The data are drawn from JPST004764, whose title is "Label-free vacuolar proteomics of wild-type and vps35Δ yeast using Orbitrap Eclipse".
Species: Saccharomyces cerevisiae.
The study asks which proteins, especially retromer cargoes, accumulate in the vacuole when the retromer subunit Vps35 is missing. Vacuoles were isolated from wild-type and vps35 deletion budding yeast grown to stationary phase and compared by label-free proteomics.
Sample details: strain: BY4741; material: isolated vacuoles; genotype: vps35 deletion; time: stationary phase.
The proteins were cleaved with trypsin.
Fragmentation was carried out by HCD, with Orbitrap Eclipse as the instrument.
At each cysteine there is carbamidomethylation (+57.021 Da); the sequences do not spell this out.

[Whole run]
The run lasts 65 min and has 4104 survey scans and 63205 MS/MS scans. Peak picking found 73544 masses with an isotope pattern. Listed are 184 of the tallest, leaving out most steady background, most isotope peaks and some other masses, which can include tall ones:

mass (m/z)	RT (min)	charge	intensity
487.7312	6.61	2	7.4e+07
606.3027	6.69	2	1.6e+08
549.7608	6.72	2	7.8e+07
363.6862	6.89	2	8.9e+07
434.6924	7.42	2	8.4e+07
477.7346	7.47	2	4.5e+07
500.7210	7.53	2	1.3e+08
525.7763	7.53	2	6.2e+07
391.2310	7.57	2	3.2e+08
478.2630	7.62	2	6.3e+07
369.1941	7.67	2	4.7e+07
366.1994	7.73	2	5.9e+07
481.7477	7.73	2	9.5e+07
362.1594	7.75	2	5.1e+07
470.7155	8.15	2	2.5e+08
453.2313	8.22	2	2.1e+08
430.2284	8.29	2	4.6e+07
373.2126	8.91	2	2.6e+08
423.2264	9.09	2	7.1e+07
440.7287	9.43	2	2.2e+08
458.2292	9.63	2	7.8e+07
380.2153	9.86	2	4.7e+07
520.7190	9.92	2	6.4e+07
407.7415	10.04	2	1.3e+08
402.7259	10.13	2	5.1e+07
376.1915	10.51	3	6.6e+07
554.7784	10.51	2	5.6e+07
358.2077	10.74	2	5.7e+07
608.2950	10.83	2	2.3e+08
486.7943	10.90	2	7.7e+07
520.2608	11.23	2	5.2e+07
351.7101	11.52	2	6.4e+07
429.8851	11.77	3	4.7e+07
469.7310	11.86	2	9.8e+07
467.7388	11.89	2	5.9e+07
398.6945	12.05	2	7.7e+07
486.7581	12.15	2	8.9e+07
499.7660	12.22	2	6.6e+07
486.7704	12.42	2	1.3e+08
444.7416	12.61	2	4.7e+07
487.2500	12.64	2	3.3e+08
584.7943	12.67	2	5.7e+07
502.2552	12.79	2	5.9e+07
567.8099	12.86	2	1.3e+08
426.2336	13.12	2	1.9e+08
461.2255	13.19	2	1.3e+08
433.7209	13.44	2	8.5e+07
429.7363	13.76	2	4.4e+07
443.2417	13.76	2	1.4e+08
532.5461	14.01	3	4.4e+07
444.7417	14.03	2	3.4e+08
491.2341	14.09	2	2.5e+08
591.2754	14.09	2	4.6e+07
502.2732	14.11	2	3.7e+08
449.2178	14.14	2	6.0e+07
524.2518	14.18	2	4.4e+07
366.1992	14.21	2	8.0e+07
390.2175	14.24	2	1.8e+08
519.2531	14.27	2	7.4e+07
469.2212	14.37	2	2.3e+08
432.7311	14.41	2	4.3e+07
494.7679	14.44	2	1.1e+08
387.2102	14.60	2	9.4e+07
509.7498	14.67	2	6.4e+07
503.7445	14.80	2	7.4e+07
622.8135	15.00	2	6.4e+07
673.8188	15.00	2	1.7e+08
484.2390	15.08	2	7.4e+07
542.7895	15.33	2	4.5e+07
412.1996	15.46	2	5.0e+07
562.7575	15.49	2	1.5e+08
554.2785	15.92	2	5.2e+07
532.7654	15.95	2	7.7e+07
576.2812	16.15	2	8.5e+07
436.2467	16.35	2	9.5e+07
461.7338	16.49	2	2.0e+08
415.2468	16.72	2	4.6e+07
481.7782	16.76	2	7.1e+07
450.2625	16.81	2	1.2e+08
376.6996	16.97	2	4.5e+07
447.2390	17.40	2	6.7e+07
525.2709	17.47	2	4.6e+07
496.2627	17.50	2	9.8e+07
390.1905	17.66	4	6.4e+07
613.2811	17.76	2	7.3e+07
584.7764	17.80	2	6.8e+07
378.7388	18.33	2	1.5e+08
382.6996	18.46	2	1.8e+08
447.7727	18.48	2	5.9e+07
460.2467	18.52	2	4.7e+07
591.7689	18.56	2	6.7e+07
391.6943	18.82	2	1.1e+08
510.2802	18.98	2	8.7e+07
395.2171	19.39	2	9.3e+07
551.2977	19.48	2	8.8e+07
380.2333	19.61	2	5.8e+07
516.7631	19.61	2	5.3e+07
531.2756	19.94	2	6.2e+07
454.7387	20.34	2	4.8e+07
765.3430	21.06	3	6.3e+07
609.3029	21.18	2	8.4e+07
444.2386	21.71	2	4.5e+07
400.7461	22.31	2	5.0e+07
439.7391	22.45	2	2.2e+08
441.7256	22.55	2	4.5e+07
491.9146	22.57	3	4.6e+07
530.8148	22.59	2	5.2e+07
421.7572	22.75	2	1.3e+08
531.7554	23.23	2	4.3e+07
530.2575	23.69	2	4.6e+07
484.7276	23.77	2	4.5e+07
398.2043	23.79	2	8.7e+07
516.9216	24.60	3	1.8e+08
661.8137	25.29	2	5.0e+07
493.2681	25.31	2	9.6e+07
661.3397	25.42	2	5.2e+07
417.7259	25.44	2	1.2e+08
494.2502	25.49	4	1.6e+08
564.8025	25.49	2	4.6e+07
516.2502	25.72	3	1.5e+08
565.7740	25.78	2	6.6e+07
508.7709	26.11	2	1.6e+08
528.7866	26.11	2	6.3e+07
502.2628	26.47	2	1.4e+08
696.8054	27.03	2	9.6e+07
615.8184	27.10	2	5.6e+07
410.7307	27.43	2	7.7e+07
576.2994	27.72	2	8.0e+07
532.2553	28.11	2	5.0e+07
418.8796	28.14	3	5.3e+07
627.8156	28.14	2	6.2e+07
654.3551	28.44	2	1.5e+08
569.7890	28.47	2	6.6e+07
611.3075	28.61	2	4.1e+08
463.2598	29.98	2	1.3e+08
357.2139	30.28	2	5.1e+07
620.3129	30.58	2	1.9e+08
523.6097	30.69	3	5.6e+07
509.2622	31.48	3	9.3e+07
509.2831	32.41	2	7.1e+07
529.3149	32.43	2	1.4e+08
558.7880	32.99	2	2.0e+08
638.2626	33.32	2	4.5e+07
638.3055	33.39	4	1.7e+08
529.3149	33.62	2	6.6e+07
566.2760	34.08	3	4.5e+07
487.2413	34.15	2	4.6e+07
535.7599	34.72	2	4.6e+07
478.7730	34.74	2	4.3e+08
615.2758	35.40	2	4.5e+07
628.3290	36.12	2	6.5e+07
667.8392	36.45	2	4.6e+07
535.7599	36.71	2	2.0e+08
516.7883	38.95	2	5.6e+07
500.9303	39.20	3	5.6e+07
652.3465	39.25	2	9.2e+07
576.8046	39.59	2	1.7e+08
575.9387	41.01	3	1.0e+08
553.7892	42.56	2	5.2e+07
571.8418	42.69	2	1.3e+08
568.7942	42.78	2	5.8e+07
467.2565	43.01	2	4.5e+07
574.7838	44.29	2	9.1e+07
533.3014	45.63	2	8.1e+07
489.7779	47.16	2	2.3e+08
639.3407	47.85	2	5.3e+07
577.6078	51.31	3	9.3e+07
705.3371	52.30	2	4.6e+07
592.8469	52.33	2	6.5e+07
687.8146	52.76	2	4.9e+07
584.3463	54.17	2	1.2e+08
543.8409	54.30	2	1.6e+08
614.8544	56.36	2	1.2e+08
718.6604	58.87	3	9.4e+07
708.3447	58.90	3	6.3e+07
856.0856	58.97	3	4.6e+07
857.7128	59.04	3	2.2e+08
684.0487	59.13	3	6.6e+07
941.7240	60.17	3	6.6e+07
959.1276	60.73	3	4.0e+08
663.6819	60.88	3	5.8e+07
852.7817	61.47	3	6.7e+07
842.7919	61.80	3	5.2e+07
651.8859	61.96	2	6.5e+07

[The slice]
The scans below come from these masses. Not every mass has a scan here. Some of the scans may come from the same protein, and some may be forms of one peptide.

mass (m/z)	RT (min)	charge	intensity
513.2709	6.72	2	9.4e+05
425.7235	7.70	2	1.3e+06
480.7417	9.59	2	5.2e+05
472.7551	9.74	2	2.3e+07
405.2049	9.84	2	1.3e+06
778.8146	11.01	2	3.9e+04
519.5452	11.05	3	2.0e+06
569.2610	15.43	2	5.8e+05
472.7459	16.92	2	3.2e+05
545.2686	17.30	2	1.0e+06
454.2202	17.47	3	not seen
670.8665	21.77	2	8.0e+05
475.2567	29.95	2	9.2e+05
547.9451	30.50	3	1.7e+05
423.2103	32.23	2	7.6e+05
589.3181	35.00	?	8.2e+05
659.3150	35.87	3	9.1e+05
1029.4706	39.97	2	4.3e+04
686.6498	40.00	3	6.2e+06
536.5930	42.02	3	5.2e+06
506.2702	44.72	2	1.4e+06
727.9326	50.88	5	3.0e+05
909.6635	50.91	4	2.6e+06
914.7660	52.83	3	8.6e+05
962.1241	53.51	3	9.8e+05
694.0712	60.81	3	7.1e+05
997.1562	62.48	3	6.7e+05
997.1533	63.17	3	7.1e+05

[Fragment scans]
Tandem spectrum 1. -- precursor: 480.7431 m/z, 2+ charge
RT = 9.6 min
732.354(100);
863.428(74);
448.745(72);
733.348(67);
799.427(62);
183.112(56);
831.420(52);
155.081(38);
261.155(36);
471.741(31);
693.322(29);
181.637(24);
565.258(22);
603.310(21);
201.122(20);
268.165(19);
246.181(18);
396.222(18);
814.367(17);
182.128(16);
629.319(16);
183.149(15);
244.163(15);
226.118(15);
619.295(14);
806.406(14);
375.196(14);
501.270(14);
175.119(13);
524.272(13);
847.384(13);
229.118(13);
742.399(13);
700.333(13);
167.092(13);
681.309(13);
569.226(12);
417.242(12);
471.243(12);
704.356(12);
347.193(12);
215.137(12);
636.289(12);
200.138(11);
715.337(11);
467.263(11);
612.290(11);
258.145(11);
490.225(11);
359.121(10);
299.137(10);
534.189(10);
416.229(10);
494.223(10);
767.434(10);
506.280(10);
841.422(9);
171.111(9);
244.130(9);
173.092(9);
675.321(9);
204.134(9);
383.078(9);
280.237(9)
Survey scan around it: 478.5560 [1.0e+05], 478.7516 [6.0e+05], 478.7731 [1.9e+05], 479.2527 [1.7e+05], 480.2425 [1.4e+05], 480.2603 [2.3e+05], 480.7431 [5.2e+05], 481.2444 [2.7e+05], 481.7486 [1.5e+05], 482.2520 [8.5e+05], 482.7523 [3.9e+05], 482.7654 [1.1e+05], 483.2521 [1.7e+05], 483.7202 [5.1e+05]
Assignment: PGLQAM(+15.99)AEK (prob. 99%)
Identified fragments:
m/z 347.193: y3 +AEK
m/z 494.223: y4 +M(+15.99)
m/z 565.258: y5 +A
m/z 693.322: y6 +Q
m/z 806.406: y7 +L
m/z 863.428: y8 +G
m/z 155.081: b2 +PG
m/z 268.165: b3 +L
m/z 396.222: b4 +Q
m/z 467.263: b5 +A
m/z 814.367: b8 +M(+15.99)AE
m/z 258.145: y2-H2O
m/z 629.319: y6-CH4SO
m/z 675.321: y6-H2O
m/z 799.427: y8-CH4SO
m/z 448.745: parent-CH4SO²⁺
m/z 471.741: parent-H2O²⁺

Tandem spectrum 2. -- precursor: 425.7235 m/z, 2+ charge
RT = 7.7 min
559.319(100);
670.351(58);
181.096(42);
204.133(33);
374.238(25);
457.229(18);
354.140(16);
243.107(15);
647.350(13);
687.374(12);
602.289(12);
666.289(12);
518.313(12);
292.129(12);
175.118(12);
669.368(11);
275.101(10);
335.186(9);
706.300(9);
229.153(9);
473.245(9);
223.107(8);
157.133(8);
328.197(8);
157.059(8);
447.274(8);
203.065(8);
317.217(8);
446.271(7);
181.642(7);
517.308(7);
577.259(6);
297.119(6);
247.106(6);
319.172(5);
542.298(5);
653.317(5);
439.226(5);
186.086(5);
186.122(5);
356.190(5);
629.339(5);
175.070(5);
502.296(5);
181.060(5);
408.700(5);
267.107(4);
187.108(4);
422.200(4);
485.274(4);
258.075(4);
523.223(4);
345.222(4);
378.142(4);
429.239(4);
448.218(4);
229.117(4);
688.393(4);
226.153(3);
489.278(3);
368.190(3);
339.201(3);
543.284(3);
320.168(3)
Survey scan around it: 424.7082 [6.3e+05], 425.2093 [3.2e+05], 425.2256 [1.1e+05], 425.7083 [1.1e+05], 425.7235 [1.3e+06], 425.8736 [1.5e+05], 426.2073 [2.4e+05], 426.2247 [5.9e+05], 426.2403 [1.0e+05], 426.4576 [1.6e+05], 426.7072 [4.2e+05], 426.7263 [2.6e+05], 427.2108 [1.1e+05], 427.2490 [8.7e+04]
Assignment: YQGQGLGK (prob. 99%)
Identified fragments:
m/z 204.133: y2 +GK
m/z 317.217: y3 +L
m/z 374.238: y4 +G
m/z 502.296: y5 +Q
m/z 559.319: y6 +G
m/z 687.374: y7 +Q
m/z 292.129: b2 +YQ
m/z 186.122: y2-H2O
m/z 187.108: y2-NH3
m/z 485.274: y5-NH3
m/z 670.351: y7-NH3
m/z 275.101: b2-NH3
m/z 186.086: int(QG)
m/z 243.107: int(GQG)
m/z 356.190: int(GQGL)

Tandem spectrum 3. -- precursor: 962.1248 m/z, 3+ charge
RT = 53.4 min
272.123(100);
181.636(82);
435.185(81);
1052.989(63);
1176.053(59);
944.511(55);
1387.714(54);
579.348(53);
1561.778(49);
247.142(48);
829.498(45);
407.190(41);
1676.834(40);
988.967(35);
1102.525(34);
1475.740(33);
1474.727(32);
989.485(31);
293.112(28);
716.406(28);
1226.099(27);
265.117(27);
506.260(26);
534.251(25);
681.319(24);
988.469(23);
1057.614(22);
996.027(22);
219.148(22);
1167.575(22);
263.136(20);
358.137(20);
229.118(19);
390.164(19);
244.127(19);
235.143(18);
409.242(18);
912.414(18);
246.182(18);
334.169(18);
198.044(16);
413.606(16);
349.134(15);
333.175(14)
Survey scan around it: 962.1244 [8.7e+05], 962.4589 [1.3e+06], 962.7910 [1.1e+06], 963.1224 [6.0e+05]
Assignment: AAEYVFVENNADSSSNEIDLHGLYVK (prob. 99%)
Identified fragments:
m/z 246.182: y2 +VK
m/z 409.242: y3 +Y
m/z 579.348: y5 +GL
m/z 716.406: y6 +H
m/z 829.498: y7 +L
m/z 944.511: y8 +D
m/z 1057.614: y9 +I
m/z 1387.714: y12 +SNE
m/z 1474.727: y13 +S
m/z 1561.778: y14 +S
m/z 988.469: y18²⁺
m/z 1052.989: y19²⁺ +E
m/z 1102.525: y20²⁺ +V
m/z 1176.053: y21²⁺ +F
m/z 272.123: b3 +AAE
m/z 435.185: b4 +Y
m/z 534.251: b5 +V
m/z 681.319: b6 +F
m/z 244.127: a3
m/z 407.190: a4
m/z 506.260: a5
m/z 219.148: int(VF-CO)
m/z 229.118: int(VE)
m/z 235.143: int(YV-CO)
m/z 247.142: int(VF)
m/z 263.136: int(YV)
m/z 265.117: int(EY-CO)
m/z 293.112: int(EY)
m/z 358.137: int(ENN)
m/z 988.967: y18²⁺ isotope
m/z 1475.740: y13 isotope

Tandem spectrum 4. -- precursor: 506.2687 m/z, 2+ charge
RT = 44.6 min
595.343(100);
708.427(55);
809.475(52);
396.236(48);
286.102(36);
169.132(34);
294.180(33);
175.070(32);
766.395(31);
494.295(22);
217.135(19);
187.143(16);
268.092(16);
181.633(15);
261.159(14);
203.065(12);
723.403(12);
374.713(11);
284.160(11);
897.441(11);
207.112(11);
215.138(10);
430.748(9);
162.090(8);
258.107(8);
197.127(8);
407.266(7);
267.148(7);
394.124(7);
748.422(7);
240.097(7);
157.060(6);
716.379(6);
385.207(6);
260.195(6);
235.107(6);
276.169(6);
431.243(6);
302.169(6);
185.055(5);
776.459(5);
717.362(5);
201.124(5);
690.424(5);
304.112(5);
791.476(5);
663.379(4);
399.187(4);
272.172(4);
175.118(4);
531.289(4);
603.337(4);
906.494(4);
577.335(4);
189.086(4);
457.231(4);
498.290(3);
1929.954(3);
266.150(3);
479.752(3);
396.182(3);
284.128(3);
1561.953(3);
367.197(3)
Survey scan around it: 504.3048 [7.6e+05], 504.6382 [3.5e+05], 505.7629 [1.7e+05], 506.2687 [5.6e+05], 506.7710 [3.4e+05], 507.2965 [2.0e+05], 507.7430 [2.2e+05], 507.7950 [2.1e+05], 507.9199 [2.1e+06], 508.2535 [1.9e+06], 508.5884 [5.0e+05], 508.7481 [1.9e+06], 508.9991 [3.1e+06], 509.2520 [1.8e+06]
Assignment: DSTLTSIFK (prob. 99%)
Identified fragments:
m/z 294.180: y2 +FK
m/z 407.266: y3 +I
m/z 494.295: y4 +S
m/z 595.343: y5 +T
m/z 708.427: y6 +L
m/z 809.475: y7 +T
m/z 203.065: b2 +DS
m/z 304.112: b3 +T
m/z 276.169: y2-H2O
m/z 577.335: y5-H2O
m/z 396.236: y7-H2O²⁺
m/z 185.055: b2-H2O
m/z 286.102: b3-H2O
m/z 399.187: b4-H2O
m/z 175.070: a2
m/z 187.143: int(TL-CO)
m/z 189.086: int(ST)
m/z 197.127: int(TL-H2O)
m/z 201.124: int(SI)
m/z 215.138: int(TL)
m/z 261.159: int(IF)
m/z 284.160: int(STL-H2O)
m/z 302.169: int(STL)

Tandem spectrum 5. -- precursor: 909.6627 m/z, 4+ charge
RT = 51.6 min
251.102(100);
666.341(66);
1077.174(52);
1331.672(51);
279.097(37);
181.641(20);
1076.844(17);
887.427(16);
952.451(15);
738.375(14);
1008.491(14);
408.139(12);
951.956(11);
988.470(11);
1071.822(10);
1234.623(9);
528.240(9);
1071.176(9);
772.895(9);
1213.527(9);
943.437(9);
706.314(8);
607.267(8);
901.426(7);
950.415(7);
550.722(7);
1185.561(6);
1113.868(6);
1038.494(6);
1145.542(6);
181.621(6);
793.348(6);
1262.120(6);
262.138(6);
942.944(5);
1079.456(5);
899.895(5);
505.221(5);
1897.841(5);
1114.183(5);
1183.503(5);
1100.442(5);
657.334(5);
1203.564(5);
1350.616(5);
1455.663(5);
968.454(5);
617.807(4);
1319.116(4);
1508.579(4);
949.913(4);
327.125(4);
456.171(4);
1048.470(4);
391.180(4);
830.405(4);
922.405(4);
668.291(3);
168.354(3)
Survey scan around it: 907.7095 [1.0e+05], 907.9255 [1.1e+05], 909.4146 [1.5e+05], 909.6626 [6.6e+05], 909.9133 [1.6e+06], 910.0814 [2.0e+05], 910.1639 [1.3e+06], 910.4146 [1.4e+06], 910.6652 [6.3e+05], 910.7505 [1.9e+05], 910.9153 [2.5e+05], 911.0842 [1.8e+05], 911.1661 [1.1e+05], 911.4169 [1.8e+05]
Assignment: DYEPNDEHLSFCIIENDNVPPVHYPIHEDK (prob. 99%)
Identified fragments:
m/z 262.138: y2 +DK
m/z 391.180: y3 +E
m/z 528.240: y4 +H
m/z 738.375: y6 +PI
m/z 901.426: y7 +Y
m/z 1038.494: y8 +H
m/z 1234.623: y10 +PV
m/z 617.807: y10²⁺
m/z 1331.672: y11 +P
m/z 666.341: y11²⁺
m/z 772.895: y13²⁺ +NV
m/z 830.405: y14²⁺ +D
m/z 887.427: y15²⁺ +N
m/z 951.956: y16²⁺ +E
m/z 1008.491: y17²⁺ +I
m/z 1262.120: y21²⁺
m/z 1076.844: y27³⁺
m/z 279.097: b2 +DY
m/z 408.139: b3 +E
m/z 657.334: y11-H2O²⁺
m/z 942.944: y16-H2O²⁺
m/z 943.437: y16-NH3²⁺
m/z 251.102: a2
m/z 456.171: int(EPND)
m/z 706.314: int(PNDEHL)
m/z 952.451: y16²⁺ isotope
m/z 1077.174: y27³⁺ isotope

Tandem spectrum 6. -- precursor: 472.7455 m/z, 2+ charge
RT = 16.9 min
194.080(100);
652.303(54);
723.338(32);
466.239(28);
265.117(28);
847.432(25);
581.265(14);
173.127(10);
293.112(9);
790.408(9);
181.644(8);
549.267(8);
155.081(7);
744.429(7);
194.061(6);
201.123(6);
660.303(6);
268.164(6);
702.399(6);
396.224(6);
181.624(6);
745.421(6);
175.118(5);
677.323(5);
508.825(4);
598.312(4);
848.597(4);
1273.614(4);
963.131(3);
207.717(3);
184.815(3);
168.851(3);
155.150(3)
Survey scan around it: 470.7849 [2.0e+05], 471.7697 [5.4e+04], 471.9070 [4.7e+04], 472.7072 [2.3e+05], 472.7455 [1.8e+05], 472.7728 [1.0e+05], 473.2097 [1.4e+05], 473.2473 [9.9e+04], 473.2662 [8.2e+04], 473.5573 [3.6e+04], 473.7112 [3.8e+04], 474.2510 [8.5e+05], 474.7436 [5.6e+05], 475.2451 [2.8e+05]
Against scan 1, this peptide measures about 16.00 Da lighter. The peaks in common include scan 1's b2, b3 and b4. Shifted by that mass: scan 1's y5 to 549.267, y6 to 677.323, y7 to 790.408, y8 to 847.432.
Assignment: PGLQAMAEK (prob. 99%)
Identified fragments:
m/z 549.267: y5
m/z 677.323: y6 +Q
m/z 790.408: y7 +L
m/z 847.432: y8 +G
m/z 155.081: b2 +PG
m/z 268.164: b3 +L
m/z 396.224: b4 +Q
m/z 660.303: y6-NH3
m/z 581.265: b6-NH3
m/z 652.303: b7-NH3

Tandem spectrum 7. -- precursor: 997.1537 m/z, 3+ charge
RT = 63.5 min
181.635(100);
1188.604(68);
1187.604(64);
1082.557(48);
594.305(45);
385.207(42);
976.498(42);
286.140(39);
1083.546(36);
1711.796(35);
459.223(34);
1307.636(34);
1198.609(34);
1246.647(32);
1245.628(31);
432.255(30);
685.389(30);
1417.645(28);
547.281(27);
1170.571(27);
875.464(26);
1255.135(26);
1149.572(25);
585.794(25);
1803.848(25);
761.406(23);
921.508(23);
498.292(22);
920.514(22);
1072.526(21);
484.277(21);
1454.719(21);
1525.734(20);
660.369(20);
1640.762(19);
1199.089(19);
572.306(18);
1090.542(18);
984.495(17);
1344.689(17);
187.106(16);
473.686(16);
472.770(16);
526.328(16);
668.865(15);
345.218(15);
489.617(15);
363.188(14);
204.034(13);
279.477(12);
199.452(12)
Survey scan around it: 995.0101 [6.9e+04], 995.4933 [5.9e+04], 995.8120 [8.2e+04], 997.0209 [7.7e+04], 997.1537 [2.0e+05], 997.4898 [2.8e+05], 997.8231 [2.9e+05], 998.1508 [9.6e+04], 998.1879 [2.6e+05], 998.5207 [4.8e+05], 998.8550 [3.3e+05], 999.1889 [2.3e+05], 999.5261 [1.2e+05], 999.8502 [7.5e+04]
Assignment: DVTFNIHGVVYVDLDDPNTNTLDSAVR (prob. 99%)
Identified fragments:
m/z 345.218: y3 +AVR
m/z 432.255: y4 +S
m/z 547.281: y5 +D
m/z 660.369: y6 +L
m/z 761.406: y7 +T
m/z 875.464: y8 +N
m/z 976.498: y9 +T
m/z 1090.542: y10 +N
m/z 1187.604: y11 +P
m/z 594.305: y11²⁺
m/z 1417.645: y13 +DD
m/z 1082.557: b10
m/z 1245.628: b11 +Y
m/z 1344.689: b12 +V
m/z 1072.526: y10-H2O
m/z 1170.571: y11-NH3
m/z 585.794: y11-NH3²⁺
m/z 1198.609: y22-NH3²⁺
m/z 1255.135: y23-H2O²⁺
m/z 187.106: a2
m/z 1188.604: y11 isotope

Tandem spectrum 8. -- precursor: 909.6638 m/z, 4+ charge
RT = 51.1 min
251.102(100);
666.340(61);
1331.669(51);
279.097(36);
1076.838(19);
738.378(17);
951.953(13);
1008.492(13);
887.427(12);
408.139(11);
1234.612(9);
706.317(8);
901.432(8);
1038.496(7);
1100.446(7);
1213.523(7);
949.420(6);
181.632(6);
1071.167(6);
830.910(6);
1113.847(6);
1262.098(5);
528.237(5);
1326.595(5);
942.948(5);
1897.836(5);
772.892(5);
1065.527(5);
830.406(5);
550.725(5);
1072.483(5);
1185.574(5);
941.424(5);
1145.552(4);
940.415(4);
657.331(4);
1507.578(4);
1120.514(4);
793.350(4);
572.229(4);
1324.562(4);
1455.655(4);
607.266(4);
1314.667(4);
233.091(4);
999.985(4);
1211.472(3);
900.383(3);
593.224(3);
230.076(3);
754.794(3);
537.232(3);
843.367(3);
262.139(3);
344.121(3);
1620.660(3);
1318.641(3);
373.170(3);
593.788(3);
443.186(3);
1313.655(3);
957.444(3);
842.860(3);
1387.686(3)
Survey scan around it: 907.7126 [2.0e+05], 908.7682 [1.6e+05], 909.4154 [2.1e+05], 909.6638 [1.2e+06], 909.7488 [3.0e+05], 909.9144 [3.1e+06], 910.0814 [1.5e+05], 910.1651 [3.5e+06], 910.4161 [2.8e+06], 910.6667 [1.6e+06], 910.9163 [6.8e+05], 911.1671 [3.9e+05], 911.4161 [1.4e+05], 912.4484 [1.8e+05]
The same precursor as scan 5 and at about the same time. The peaks in common include scan 5's y11²⁺, y13²⁺, y14²⁺, y15²⁺, y16²⁺, y17²⁺, y21²⁺ and y27³⁺.
Assignment: DYEPNDEHLSFCIIENDNVPPVHYPIHEDK (prob. 99%)
Identified fragments:
m/z 262.139: y2 +DK
m/z 528.237: y4 +HE
m/z 738.378: y6 +PI
m/z 901.432: y7 +Y
m/z 1038.496: y8 +H
m/z 1234.612: y10 +PV
m/z 1331.669: y11 +P
m/z 666.340: y11²⁺
m/z 772.892: y13²⁺ +NV
m/z 830.406: y14²⁺ +D
m/z 887.427: y15²⁺ +N
m/z 951.953: y16²⁺ +E
m/z 1008.492: y17²⁺ +I
m/z 1262.098: y21²⁺
m/z 1318.641: y22²⁺ +L
m/z 1076.838: y27³⁺
m/z 279.097: b2 +DY
m/z 408.139: b3 +E
m/z 1507.578: b12
m/z 1620.660: b13 +I
m/z 373.170: y3-H2O
m/z 1313.655: y11-H2O
m/z 657.331: y11-H2O²⁺
m/z 942.948: y16-H2O²⁺
m/z 999.985: y17-NH3²⁺
m/z 251.102: a2
m/z 230.076: int(ND)
m/z 344.121: int(NDN)
m/z 443.186: int(NDNV)
m/z 706.317: int(PNDEHL)
m/z 830.910: y14²⁺ isotope
m/z 1314.667: y11-H2O isotope

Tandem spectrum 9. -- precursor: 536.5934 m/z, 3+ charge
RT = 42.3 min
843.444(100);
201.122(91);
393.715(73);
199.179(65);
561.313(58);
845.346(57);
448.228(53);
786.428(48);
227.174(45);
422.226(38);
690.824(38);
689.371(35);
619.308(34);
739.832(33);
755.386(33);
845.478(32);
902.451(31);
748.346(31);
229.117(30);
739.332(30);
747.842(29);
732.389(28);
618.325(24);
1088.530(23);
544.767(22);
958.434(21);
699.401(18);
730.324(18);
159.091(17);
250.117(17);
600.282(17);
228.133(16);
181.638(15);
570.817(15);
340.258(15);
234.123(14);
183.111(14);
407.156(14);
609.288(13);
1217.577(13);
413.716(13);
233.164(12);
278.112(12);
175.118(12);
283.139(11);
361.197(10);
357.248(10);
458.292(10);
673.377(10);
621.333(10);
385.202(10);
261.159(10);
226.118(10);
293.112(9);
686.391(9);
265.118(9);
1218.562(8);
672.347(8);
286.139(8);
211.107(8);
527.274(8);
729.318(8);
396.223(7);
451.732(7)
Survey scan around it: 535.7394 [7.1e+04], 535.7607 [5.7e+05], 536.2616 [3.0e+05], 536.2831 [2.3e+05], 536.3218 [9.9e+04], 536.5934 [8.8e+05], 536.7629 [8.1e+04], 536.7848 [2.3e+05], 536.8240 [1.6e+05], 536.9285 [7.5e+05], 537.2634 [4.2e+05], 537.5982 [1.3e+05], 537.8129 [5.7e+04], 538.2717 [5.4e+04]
Assignment: INYEWFHCTPIK (prob. 99%)
Identified fragments:
m/z 357.248: y3 +PIK
m/z 458.292: y4 +T
m/z 618.325: y5 +C
m/z 755.386: y6 +H
m/z 902.451: y7 +F
m/z 451.732: y7²⁺
m/z 1088.530: y8 +W
m/z 544.767: y8²⁺
m/z 1217.577: y9 +E
m/z 609.288: y9²⁺
m/z 690.824: y10²⁺ +Y
m/z 747.842: y11²⁺ +N
m/z 228.133: b2 +IN
m/z 600.282: y9-H2O²⁺
m/z 739.332: y11-NH3²⁺
m/z 211.107: b2-NH3
m/z 407.156: int(NYE)
m/z 159.091: imm W
m/z 739.832: y11-NH3²⁺ isotope
m/z 748.346: y11²⁺ isotope
Probable second peptide in the scan: DLGPQISWR (2+), giving y1 175.118, b2 229.117, b3 286.139, y2 361.197, y3 448.228, y4 561.313, y5 689.371, y7 843.444

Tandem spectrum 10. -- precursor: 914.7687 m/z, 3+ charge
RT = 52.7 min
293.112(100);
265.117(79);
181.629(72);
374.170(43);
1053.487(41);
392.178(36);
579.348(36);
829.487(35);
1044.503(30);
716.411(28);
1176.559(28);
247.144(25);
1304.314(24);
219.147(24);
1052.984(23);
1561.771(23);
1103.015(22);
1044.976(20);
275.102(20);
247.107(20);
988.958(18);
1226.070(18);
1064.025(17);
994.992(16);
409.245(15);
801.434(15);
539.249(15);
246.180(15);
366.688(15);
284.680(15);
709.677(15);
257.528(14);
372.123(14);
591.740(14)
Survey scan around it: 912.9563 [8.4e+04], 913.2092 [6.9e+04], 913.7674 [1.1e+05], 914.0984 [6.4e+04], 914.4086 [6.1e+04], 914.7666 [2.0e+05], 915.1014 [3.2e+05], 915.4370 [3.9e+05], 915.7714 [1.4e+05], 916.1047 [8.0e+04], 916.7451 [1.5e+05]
Against scan 3, the neutral mass is about 142.07 Da lighter. Shared peaks include that scan's y2, y3, y5, y6, y7, y14 and y19²⁺. Moved by the same mass: that scan's b4 to 293.112 (b2 here), b5 to 392.178 (b3 here), b6 to 539.249 (b4 here).
Assignment: EYVFVENNADSSSNEIDLHGLYVK (prob. 90%)
Identified fragments:
m/z 246.180: y2 +VK
m/z 409.245: y3 +Y
m/z 579.348: y5 +GL
m/z 716.411: y6 +H
m/z 829.487: y7 +L
m/z 1561.771: y14
m/z 1052.984: y19²⁺
m/z 293.112: b2 +EY
m/z 392.178: b3 +V
m/z 539.249: b4 +F
m/z 275.102: b2-H2O
m/z 374.170: b3-H2O
m/z 265.117: a2
m/z 219.147: int(VF-CO)
m/z 247.144: int(VF)
m/z 1053.487: y19²⁺ isotope

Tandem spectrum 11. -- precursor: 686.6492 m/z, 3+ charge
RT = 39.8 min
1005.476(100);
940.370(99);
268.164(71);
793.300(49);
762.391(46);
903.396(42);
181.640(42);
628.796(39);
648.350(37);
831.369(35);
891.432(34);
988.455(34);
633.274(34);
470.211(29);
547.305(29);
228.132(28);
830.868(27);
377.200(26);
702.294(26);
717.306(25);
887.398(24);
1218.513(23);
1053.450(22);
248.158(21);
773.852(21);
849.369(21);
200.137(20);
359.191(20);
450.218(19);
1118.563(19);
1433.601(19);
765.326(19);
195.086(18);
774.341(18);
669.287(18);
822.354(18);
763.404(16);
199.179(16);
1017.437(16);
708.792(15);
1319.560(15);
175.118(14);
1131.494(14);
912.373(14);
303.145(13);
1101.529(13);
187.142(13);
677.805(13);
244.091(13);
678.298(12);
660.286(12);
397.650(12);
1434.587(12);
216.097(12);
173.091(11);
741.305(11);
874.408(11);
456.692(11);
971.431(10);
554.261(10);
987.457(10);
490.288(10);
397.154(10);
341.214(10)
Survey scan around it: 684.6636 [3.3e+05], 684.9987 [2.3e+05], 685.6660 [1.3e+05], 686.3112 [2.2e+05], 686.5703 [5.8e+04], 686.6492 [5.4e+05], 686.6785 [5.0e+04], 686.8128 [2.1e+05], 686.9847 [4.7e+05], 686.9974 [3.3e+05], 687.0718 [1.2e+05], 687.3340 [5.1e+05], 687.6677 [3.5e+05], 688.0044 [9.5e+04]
Assignment: GHFQYCFLNENTGIETK (prob. 99%)
Identified fragments:
m/z 248.158: y2 +TK
m/z 377.200: y3 +E
m/z 490.288: y4 +I
m/z 547.305: y5 +G
m/z 648.350: y6 +T
m/z 762.391: y7 +N
m/z 891.432: y8 +E
m/z 1005.476: y9 +N
m/z 1118.563: y10 +L
m/z 195.086: b2 +GH
m/z 470.211: b4 +FQ
m/z 633.274: b5 +Y
m/z 793.300: b6 +C
m/z 397.154: b6²⁺
m/z 940.370: b7 +F
m/z 1053.450: b8 +L
m/z 359.191: y3-H2O
m/z 874.408: y8-NH3
m/z 987.457: y9-H2O
m/z 988.455: y9-NH3
m/z 1101.529: y10-NH3
m/z 912.373: a7
m/z 200.137: int(LN-CO)
m/z 216.097: int(NT)
m/z 228.132: int(LN)
m/z 244.091: int(NE)
Probable second peptide in the scan: ATLINLNTSNNPHDEMFK (3+), giving b2 173.091, y4 554.261, y5 669.287, y7 903.396, y8 1017.437, y10 1218.513, y11 1319.560, y12 1433.601

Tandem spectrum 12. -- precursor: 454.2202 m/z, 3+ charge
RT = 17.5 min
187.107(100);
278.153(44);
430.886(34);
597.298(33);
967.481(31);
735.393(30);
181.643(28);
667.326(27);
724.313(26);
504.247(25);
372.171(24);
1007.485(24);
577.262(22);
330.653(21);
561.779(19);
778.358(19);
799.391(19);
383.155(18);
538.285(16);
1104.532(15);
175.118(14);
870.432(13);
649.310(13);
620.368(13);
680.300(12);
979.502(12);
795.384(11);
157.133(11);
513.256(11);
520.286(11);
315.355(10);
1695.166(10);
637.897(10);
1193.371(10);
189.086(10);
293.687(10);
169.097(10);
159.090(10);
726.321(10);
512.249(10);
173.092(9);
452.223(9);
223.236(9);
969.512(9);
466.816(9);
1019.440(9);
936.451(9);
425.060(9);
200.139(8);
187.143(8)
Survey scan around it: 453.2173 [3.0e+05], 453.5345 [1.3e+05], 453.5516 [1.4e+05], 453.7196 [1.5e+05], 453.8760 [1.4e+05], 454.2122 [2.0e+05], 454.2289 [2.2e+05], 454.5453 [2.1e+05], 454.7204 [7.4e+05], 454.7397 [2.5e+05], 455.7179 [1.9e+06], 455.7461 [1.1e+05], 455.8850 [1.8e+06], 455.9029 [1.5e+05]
Assignment: unknown

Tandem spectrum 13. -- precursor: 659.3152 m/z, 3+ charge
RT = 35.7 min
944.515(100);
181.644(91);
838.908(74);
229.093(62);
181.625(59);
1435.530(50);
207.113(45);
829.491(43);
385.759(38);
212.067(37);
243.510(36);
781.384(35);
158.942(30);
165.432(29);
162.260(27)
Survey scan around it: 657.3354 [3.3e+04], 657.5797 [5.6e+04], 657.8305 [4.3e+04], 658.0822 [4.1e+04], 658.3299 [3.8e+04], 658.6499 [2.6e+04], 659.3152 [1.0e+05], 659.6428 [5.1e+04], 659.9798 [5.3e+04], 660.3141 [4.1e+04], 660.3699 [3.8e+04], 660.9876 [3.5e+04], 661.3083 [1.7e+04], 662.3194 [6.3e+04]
Assignment: NNADSSSNEIDLHGLYVK (prob. 90%)
Identified fragments:
m/z 829.491: y7
m/z 944.515: y8 +D
m/z 838.908: y15²⁺
m/z 229.093: b2 +NN
m/z 212.067: b2-NH3

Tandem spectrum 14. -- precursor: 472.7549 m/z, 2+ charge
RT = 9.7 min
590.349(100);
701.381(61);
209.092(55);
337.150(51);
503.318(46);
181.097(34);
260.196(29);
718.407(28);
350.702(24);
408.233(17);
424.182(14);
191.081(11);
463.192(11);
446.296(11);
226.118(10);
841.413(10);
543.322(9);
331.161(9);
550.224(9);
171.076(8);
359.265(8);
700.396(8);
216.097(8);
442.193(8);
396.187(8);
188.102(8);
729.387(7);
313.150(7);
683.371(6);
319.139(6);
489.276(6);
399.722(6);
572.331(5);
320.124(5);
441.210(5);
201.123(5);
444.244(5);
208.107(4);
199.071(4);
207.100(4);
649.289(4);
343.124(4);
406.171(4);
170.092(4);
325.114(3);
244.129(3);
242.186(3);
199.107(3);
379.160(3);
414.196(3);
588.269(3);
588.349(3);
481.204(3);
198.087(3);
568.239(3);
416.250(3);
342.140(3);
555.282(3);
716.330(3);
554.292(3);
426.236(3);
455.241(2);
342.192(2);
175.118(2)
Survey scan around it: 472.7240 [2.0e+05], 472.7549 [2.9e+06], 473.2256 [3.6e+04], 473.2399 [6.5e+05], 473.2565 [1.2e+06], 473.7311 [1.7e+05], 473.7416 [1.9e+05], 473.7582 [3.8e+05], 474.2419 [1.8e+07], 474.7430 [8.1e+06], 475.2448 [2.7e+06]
Assignment: EPQSGSVIK (prob. 99%)
Identified fragments:
m/z 260.196: y2 +IK
m/z 359.265: y3 +V
m/z 446.296: y4 +S
m/z 503.318: y5 +G
m/z 590.349: y6 +S
m/z 718.407: y7 +Q
m/z 408.233: y8²⁺ +P
m/z 442.193: b4
m/z 242.186: y2-H2O
m/z 700.396: y7-H2O
m/z 701.381: y7-NH3
m/z 350.702: y7-H2O²⁺
m/z 399.722: y8-NH3²⁺
m/z 209.092: b2-H2O
m/z 337.150: b3-H2O
m/z 424.182: b4-H2O
m/z 481.204: b5-H2O
m/z 568.239: b6-H2O
m/z 199.107: a2
m/z 414.196: a4
m/z 188.102: int(QS-CO)
m/z 198.087: int(QS-H2O)
m/z 216.097: int(QS)
m/z 226.118: int(PQ)
m/z 244.129: int(GSV)
m/z 313.150: int(PQS)
m/z 331.161: int(SGSV)

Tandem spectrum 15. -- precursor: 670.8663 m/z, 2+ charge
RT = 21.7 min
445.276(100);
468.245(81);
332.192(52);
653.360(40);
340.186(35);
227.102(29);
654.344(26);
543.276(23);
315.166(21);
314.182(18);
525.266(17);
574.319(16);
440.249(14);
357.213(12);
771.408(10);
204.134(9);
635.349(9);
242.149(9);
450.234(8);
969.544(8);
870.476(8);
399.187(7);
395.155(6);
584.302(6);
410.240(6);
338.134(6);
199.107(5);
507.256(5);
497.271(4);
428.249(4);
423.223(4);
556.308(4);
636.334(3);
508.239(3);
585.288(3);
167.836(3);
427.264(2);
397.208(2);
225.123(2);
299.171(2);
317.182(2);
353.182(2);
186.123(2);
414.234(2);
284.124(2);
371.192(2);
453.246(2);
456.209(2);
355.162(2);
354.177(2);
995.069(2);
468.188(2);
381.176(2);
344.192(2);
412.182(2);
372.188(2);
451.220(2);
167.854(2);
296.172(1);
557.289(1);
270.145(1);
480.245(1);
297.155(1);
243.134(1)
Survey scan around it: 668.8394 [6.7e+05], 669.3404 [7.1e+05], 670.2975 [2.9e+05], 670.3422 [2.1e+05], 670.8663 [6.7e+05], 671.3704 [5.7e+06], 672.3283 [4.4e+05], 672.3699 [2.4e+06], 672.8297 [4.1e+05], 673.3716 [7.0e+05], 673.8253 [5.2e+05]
Assignment: GTGGVVVGTQNPVR (prob. 60%)
Identified fragments:
m/z 771.408: y7
m/z 870.476: y8 +V
m/z 969.544: y9 +V
m/z 372.188: b5
m/z 354.177: b5-H2O
m/z 453.246: b6-H2O
m/z 344.192: a5

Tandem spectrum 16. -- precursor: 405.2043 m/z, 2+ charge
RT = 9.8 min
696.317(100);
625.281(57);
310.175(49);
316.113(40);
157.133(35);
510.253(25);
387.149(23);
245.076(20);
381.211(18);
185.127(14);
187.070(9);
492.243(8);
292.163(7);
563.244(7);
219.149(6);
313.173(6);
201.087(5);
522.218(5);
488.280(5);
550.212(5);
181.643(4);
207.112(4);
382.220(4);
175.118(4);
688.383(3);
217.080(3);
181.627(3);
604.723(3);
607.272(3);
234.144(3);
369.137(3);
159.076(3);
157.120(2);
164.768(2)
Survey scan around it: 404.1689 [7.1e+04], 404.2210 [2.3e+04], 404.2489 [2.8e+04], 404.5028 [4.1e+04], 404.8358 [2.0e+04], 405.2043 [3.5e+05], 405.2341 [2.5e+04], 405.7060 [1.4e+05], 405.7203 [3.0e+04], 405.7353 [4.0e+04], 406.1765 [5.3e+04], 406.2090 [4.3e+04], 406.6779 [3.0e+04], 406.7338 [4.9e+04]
Assignment: LADEAYK (prob. 99%)
Identified fragments:
m/z 310.175: y2 +YK
m/z 381.211: y3 +A
m/z 510.253: y4 +E
m/z 625.281: y5 +D
m/z 696.317: y6 +A
m/z 185.127: b2 +LA
m/z 292.163: y2-H2O
m/z 492.243: y4-H2O
m/z 607.272: y5-H2O
m/z 157.133: a2
m/z 159.076: int(AD-CO)
m/z 187.070: int(AD)
m/z 201.087: int(EA)
m/z 217.080: int(DE-CO)
m/z 245.076: int(DE)
m/z 316.113: int(ADE)
m/z 387.149: int(ADEA)

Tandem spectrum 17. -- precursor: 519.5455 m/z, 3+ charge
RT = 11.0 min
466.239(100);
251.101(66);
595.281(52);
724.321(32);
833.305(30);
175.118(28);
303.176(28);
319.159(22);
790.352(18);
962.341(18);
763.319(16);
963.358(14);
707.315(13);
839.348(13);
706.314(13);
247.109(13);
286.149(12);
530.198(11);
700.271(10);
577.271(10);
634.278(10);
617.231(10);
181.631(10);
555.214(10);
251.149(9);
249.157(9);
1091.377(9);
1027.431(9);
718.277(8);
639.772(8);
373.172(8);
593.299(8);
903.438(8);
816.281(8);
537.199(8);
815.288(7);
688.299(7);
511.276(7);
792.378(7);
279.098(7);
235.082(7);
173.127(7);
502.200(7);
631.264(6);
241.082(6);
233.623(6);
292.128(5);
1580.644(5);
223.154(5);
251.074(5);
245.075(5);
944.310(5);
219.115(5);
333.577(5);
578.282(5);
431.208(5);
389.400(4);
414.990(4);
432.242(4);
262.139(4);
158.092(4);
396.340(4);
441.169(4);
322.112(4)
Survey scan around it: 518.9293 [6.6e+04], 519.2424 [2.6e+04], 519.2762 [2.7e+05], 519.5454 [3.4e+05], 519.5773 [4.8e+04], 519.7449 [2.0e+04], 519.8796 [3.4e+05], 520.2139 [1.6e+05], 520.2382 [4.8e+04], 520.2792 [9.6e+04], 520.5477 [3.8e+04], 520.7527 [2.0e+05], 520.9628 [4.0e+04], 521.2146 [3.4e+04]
Assignment: DYNHSTDEEYQR (prob. 99%)
Identified fragments:
m/z 175.118: y1 +R
m/z 303.176: y2 +Q
m/z 466.239: y3 +Y
m/z 233.623: y3²⁺
m/z 595.281: y4 +E
m/z 724.321: y5 +E
m/z 839.348: y6 +D
m/z 1027.431: y8 +ST
m/z 639.772: y10²⁺ +NH
m/z 279.098: b2 +DY
m/z 530.198: b4 +NH
m/z 617.231: b5 +S
m/z 718.277: b6 +T
m/z 833.305: b7 +D
m/z 962.341: b8 +E
m/z 1091.377: b9 +E
m/z 158.092: y1-NH3
m/z 286.149: y2-NH3
m/z 577.271: y4-H2O
m/z 706.314: y5-H2O
m/z 631.264: y10-NH3²⁺
m/z 700.271: b6-H2O
m/z 815.288: b7-H2O
m/z 816.281: b7-NH3
m/z 537.199: b9-H2O²⁺
m/z 251.101: a2
m/z 502.200: a4
m/z 245.075: int(DE)
m/z 292.128: int(YQ)
m/z 441.169: int(HSTD)

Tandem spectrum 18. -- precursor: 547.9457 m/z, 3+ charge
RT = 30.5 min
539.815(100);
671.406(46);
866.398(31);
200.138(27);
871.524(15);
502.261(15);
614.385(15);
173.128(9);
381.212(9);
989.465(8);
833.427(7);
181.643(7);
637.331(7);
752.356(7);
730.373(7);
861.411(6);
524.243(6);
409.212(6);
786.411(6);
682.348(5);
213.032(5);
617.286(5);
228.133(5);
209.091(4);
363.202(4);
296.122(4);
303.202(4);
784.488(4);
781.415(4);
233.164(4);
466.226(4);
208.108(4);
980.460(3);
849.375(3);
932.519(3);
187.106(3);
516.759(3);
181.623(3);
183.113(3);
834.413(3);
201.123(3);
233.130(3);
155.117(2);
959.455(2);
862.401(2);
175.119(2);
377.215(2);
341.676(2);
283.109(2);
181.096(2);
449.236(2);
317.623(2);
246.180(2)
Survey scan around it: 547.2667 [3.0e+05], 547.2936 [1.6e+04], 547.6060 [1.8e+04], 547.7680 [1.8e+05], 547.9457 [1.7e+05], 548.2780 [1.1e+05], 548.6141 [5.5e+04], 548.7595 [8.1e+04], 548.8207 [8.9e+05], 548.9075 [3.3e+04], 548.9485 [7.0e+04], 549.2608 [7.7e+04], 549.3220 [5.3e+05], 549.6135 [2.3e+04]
Assignment: DVKPQNVMIDPTER (prob. 90%)
Identified fragments:
m/z 175.119: y1 +R
m/z 502.261: y4 +PTE
m/z 617.286: y5 +D
m/z 730.373: y6 +I
m/z 861.411: y7 +M
m/z 682.348: b6
m/z 341.676: b6²⁺
m/z 781.415: b7 +V
m/z 187.106: a2
Probable second peptide in the scan: NINDIDFSR (2+), giving b2 228.133, y4 524.243, y5 637.331, y6 752.356, y7 866.398

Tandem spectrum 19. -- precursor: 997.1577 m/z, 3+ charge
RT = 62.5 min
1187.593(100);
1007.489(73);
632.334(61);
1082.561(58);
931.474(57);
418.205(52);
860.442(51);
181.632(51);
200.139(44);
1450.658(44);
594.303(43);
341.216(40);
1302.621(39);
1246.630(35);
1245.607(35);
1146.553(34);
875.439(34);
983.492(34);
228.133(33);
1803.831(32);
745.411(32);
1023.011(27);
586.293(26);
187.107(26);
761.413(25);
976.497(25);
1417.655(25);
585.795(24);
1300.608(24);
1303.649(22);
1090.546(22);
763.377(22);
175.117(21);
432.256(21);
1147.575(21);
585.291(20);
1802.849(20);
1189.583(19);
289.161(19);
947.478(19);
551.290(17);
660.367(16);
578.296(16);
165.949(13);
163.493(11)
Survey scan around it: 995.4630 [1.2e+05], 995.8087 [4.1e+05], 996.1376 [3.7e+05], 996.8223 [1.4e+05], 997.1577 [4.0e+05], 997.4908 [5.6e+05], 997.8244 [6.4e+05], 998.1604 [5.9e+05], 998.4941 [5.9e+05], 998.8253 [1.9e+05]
The same precursor as scan 7. The peaks in common include that scan's y4, y6, y7, y9, y10, y11, y11²⁺ and y13.
Assignment: DVTFNIHGVVYVDLDDPNTNTLDSAVR (prob. 90%)
Identified fragments:
m/z 175.117: y1 +R
m/z 432.256: y4 +SAV
m/z 660.367: y6 +LD
m/z 761.413: y7 +T
m/z 976.497: y9 +TN
m/z 1090.546: y10 +N
m/z 1187.593: y11 +P
m/z 594.303: y11²⁺
m/z 1302.621: y12 +D
m/z 1417.655: y13 +D
m/z 983.492: b9
m/z 1082.561: b10 +V
m/z 1245.607: b11 +Y
m/z 1802.849: b16
m/z 1007.489: b18²⁺ +PN
m/z 585.291: y11-H2O²⁺
m/z 585.795: y11-NH3²⁺
m/z 187.107: a2
m/z 200.139: int(NI-CO)
m/z 228.133: int(NI)
m/z 586.293: y11-NH3²⁺ isotope

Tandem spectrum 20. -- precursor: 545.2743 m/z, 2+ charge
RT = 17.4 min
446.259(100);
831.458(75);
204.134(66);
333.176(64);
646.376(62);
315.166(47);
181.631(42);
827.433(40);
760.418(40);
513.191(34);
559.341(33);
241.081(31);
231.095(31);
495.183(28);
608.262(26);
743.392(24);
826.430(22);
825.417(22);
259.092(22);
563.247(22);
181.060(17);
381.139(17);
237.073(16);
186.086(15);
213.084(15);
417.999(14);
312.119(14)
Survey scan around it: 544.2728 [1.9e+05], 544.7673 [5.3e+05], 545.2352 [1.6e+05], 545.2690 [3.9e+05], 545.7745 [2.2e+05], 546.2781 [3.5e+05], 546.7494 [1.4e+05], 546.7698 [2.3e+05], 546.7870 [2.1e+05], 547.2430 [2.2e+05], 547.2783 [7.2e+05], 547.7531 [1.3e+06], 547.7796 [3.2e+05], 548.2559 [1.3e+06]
Assignment: no peptide assigned

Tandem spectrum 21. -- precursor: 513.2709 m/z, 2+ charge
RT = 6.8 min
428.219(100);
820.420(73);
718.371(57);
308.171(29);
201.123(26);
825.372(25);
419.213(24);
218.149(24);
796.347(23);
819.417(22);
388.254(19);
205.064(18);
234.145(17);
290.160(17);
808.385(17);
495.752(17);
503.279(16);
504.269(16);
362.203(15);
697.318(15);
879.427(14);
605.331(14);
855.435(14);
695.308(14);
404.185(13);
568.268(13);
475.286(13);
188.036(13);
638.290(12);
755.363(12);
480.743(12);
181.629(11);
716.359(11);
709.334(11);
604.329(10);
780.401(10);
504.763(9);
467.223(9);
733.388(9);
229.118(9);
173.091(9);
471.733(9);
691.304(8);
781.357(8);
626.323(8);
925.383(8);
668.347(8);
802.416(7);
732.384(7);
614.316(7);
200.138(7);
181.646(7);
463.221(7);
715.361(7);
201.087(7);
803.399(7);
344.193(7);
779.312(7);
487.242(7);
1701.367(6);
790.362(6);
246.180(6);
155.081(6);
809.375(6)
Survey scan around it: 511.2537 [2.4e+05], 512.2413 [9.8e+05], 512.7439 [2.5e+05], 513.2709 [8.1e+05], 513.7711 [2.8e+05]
Assignment: GLHSQN(+0.98)GIAK (prob. 99%)
Identified fragments:
m/z 218.149: y2 +AK
m/z 388.254: y4 +GI
m/z 503.279: y5 +N(+0.98)
m/z 718.371: y7 +SQ
m/z 855.435: y8 +H
m/z 428.219: y8²⁺
m/z 308.171: b3 +GLH
m/z 638.290: b6 +SQN(+0.98)
m/z 695.308: b7 +G
m/z 808.385: b8 +I
m/z 879.427: b9 +A
m/z 200.138: y2-H2O
m/z 201.123: y2-NH3
m/z 614.316: y6-NH3
m/z 419.213: y8-H2O²⁺
m/z 290.160: b3-H2O
m/z 780.401: a8
m/z 504.269: parent-H2O²⁺
m/z 504.763: parent-NH3²⁺

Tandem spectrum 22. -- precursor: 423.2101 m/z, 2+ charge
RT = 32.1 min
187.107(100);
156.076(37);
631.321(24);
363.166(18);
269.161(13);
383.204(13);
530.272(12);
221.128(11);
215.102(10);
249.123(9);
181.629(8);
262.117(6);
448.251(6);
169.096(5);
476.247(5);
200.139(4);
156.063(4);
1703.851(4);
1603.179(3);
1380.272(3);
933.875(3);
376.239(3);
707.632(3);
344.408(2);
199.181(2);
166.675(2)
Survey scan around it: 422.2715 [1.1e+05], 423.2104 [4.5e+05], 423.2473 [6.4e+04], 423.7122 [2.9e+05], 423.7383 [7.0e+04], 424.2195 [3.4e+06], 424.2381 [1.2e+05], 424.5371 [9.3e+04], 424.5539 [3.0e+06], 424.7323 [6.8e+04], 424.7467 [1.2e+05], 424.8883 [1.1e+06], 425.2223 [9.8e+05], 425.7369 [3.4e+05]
Assignment: DVTFNIH (prob. 99%)
Identified fragments:
m/z 156.076: y1 +H
m/z 269.161: y2 +I
m/z 383.204: y3 +N
m/z 530.272: y4 +F
m/z 631.321: y5 +T
m/z 215.102: b2 +DV
m/z 187.107: a2
m/z 221.128: int(TF-CO)
m/z 249.123: int(TF)
m/z 262.117: int(FN)
m/z 363.166: int(TFN)
m/z 476.247: int(TFNI)

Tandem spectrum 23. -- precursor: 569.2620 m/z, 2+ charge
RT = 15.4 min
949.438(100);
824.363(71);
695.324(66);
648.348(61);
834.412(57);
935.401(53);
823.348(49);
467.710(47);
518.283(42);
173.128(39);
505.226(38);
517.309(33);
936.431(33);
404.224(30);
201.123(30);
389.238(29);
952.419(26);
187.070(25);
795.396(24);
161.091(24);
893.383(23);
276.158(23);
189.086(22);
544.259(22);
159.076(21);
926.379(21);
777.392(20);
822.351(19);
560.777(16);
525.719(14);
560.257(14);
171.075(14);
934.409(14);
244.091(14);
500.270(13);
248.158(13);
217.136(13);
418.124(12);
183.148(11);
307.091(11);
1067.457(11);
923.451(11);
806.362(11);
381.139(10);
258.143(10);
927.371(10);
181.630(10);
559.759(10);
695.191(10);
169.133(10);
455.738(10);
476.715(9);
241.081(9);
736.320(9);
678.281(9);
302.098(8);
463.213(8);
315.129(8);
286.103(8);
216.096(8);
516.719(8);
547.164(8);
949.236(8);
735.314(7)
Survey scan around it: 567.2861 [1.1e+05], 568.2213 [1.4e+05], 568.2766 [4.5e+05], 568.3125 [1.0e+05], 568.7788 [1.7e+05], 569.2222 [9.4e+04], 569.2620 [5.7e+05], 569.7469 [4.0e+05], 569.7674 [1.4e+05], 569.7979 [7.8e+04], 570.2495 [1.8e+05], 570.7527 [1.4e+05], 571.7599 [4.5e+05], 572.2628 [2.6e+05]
Assignment: STDGEMLQTR (prob. 99%)
Identified fragments:
m/z 404.224: y3 +QTR
m/z 517.309: y4 +L
m/z 648.348: y5 +M
m/z 777.392: y6 +E
m/z 834.412: y7 +G
m/z 949.438: y8 +D
m/z 189.086: b2 +ST
m/z 171.075: b2-H2O
m/z 286.103: b3-H2O
m/z 161.091: a2
m/z 560.257: parent-H2O²⁺
m/z 302.098: int(DGE)

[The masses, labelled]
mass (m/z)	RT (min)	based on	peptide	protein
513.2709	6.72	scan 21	GLHSQN(+0.98)GIAK	NBR9
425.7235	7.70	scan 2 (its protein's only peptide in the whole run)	YQGQGLGK	GNA1 (rests on one peptide)
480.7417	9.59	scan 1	PGLQAM(+15.99)AEK	CKB1
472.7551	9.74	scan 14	EPQSGSVIK	LIP1
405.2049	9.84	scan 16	LADEAYK	NBR9
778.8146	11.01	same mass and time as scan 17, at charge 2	DYNHSTDEEYQR	NBR9
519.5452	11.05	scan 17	DYNHSTDEEYQR	NBR9
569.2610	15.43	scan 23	STDGEMLQTR	NFU1
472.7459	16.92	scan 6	PGLQAMAEK	CKB1
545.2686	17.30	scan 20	unlabelled	-
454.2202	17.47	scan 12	unlabelled	-
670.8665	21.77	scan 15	GTGGVVVGTQNPVR (uncertain)	NBR9, if the peptide is right
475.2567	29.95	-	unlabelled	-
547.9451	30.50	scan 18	DVKPQNVMIDPTER	CKA2
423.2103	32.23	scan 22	DVTFNIH	EMP24
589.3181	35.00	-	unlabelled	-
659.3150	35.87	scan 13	NNADSSSNEIDLHGLYVK	NBR9
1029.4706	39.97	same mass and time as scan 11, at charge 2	GHFQYCFLNENTGIETK	EMP24
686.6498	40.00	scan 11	GHFQYCFLNENTGIETK	EMP24
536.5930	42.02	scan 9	INYEWFHCTPIK	LIP1
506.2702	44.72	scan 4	DSTLTSIFK	NBR9
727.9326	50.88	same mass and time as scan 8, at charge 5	DYEPNDEHLSFCIIENDNVPPVHYPIHEDK	LIP1
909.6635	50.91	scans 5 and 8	DYEPNDEHLSFCIIENDNVPPVHYPIHEDK	LIP1
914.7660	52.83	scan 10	EYVFVENNADSSSNEIDLHGLYVK	NBR9
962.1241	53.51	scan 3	AAEYVFVENNADSSSNEIDLHGLYVK	NBR9
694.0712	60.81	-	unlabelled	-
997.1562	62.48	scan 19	DVTFNIHGVVYVDLDDPNTNTLDSAVR	EMP24
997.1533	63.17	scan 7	DVTFNIHGVVYVDLDDPNTNTLDSAVR	EMP24

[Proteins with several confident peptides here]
- Scans 3, 4, 10, 13, 16, 17 and 21: 7 peptides of Endonuclease NBR9 (NBR9, Q08954). These scans cover residues 17-28, 32-38, 80-105, 133-142 and 222-230 of its 240 residues. Scan 15 may belong here too.
- Scans 5, 8, 9 and 14: 3 peptides of Ceramide synthase subunit LIP1 (LIP1, Q03579). These scans cover residues 46-66 and 91-120 of its 150 residues.
- Scans 7, 11, 19 and 22: 3 peptides of Endosomal protein P24B (EMP24, P32803). These scans cover residues 94-137 of its 203 residues.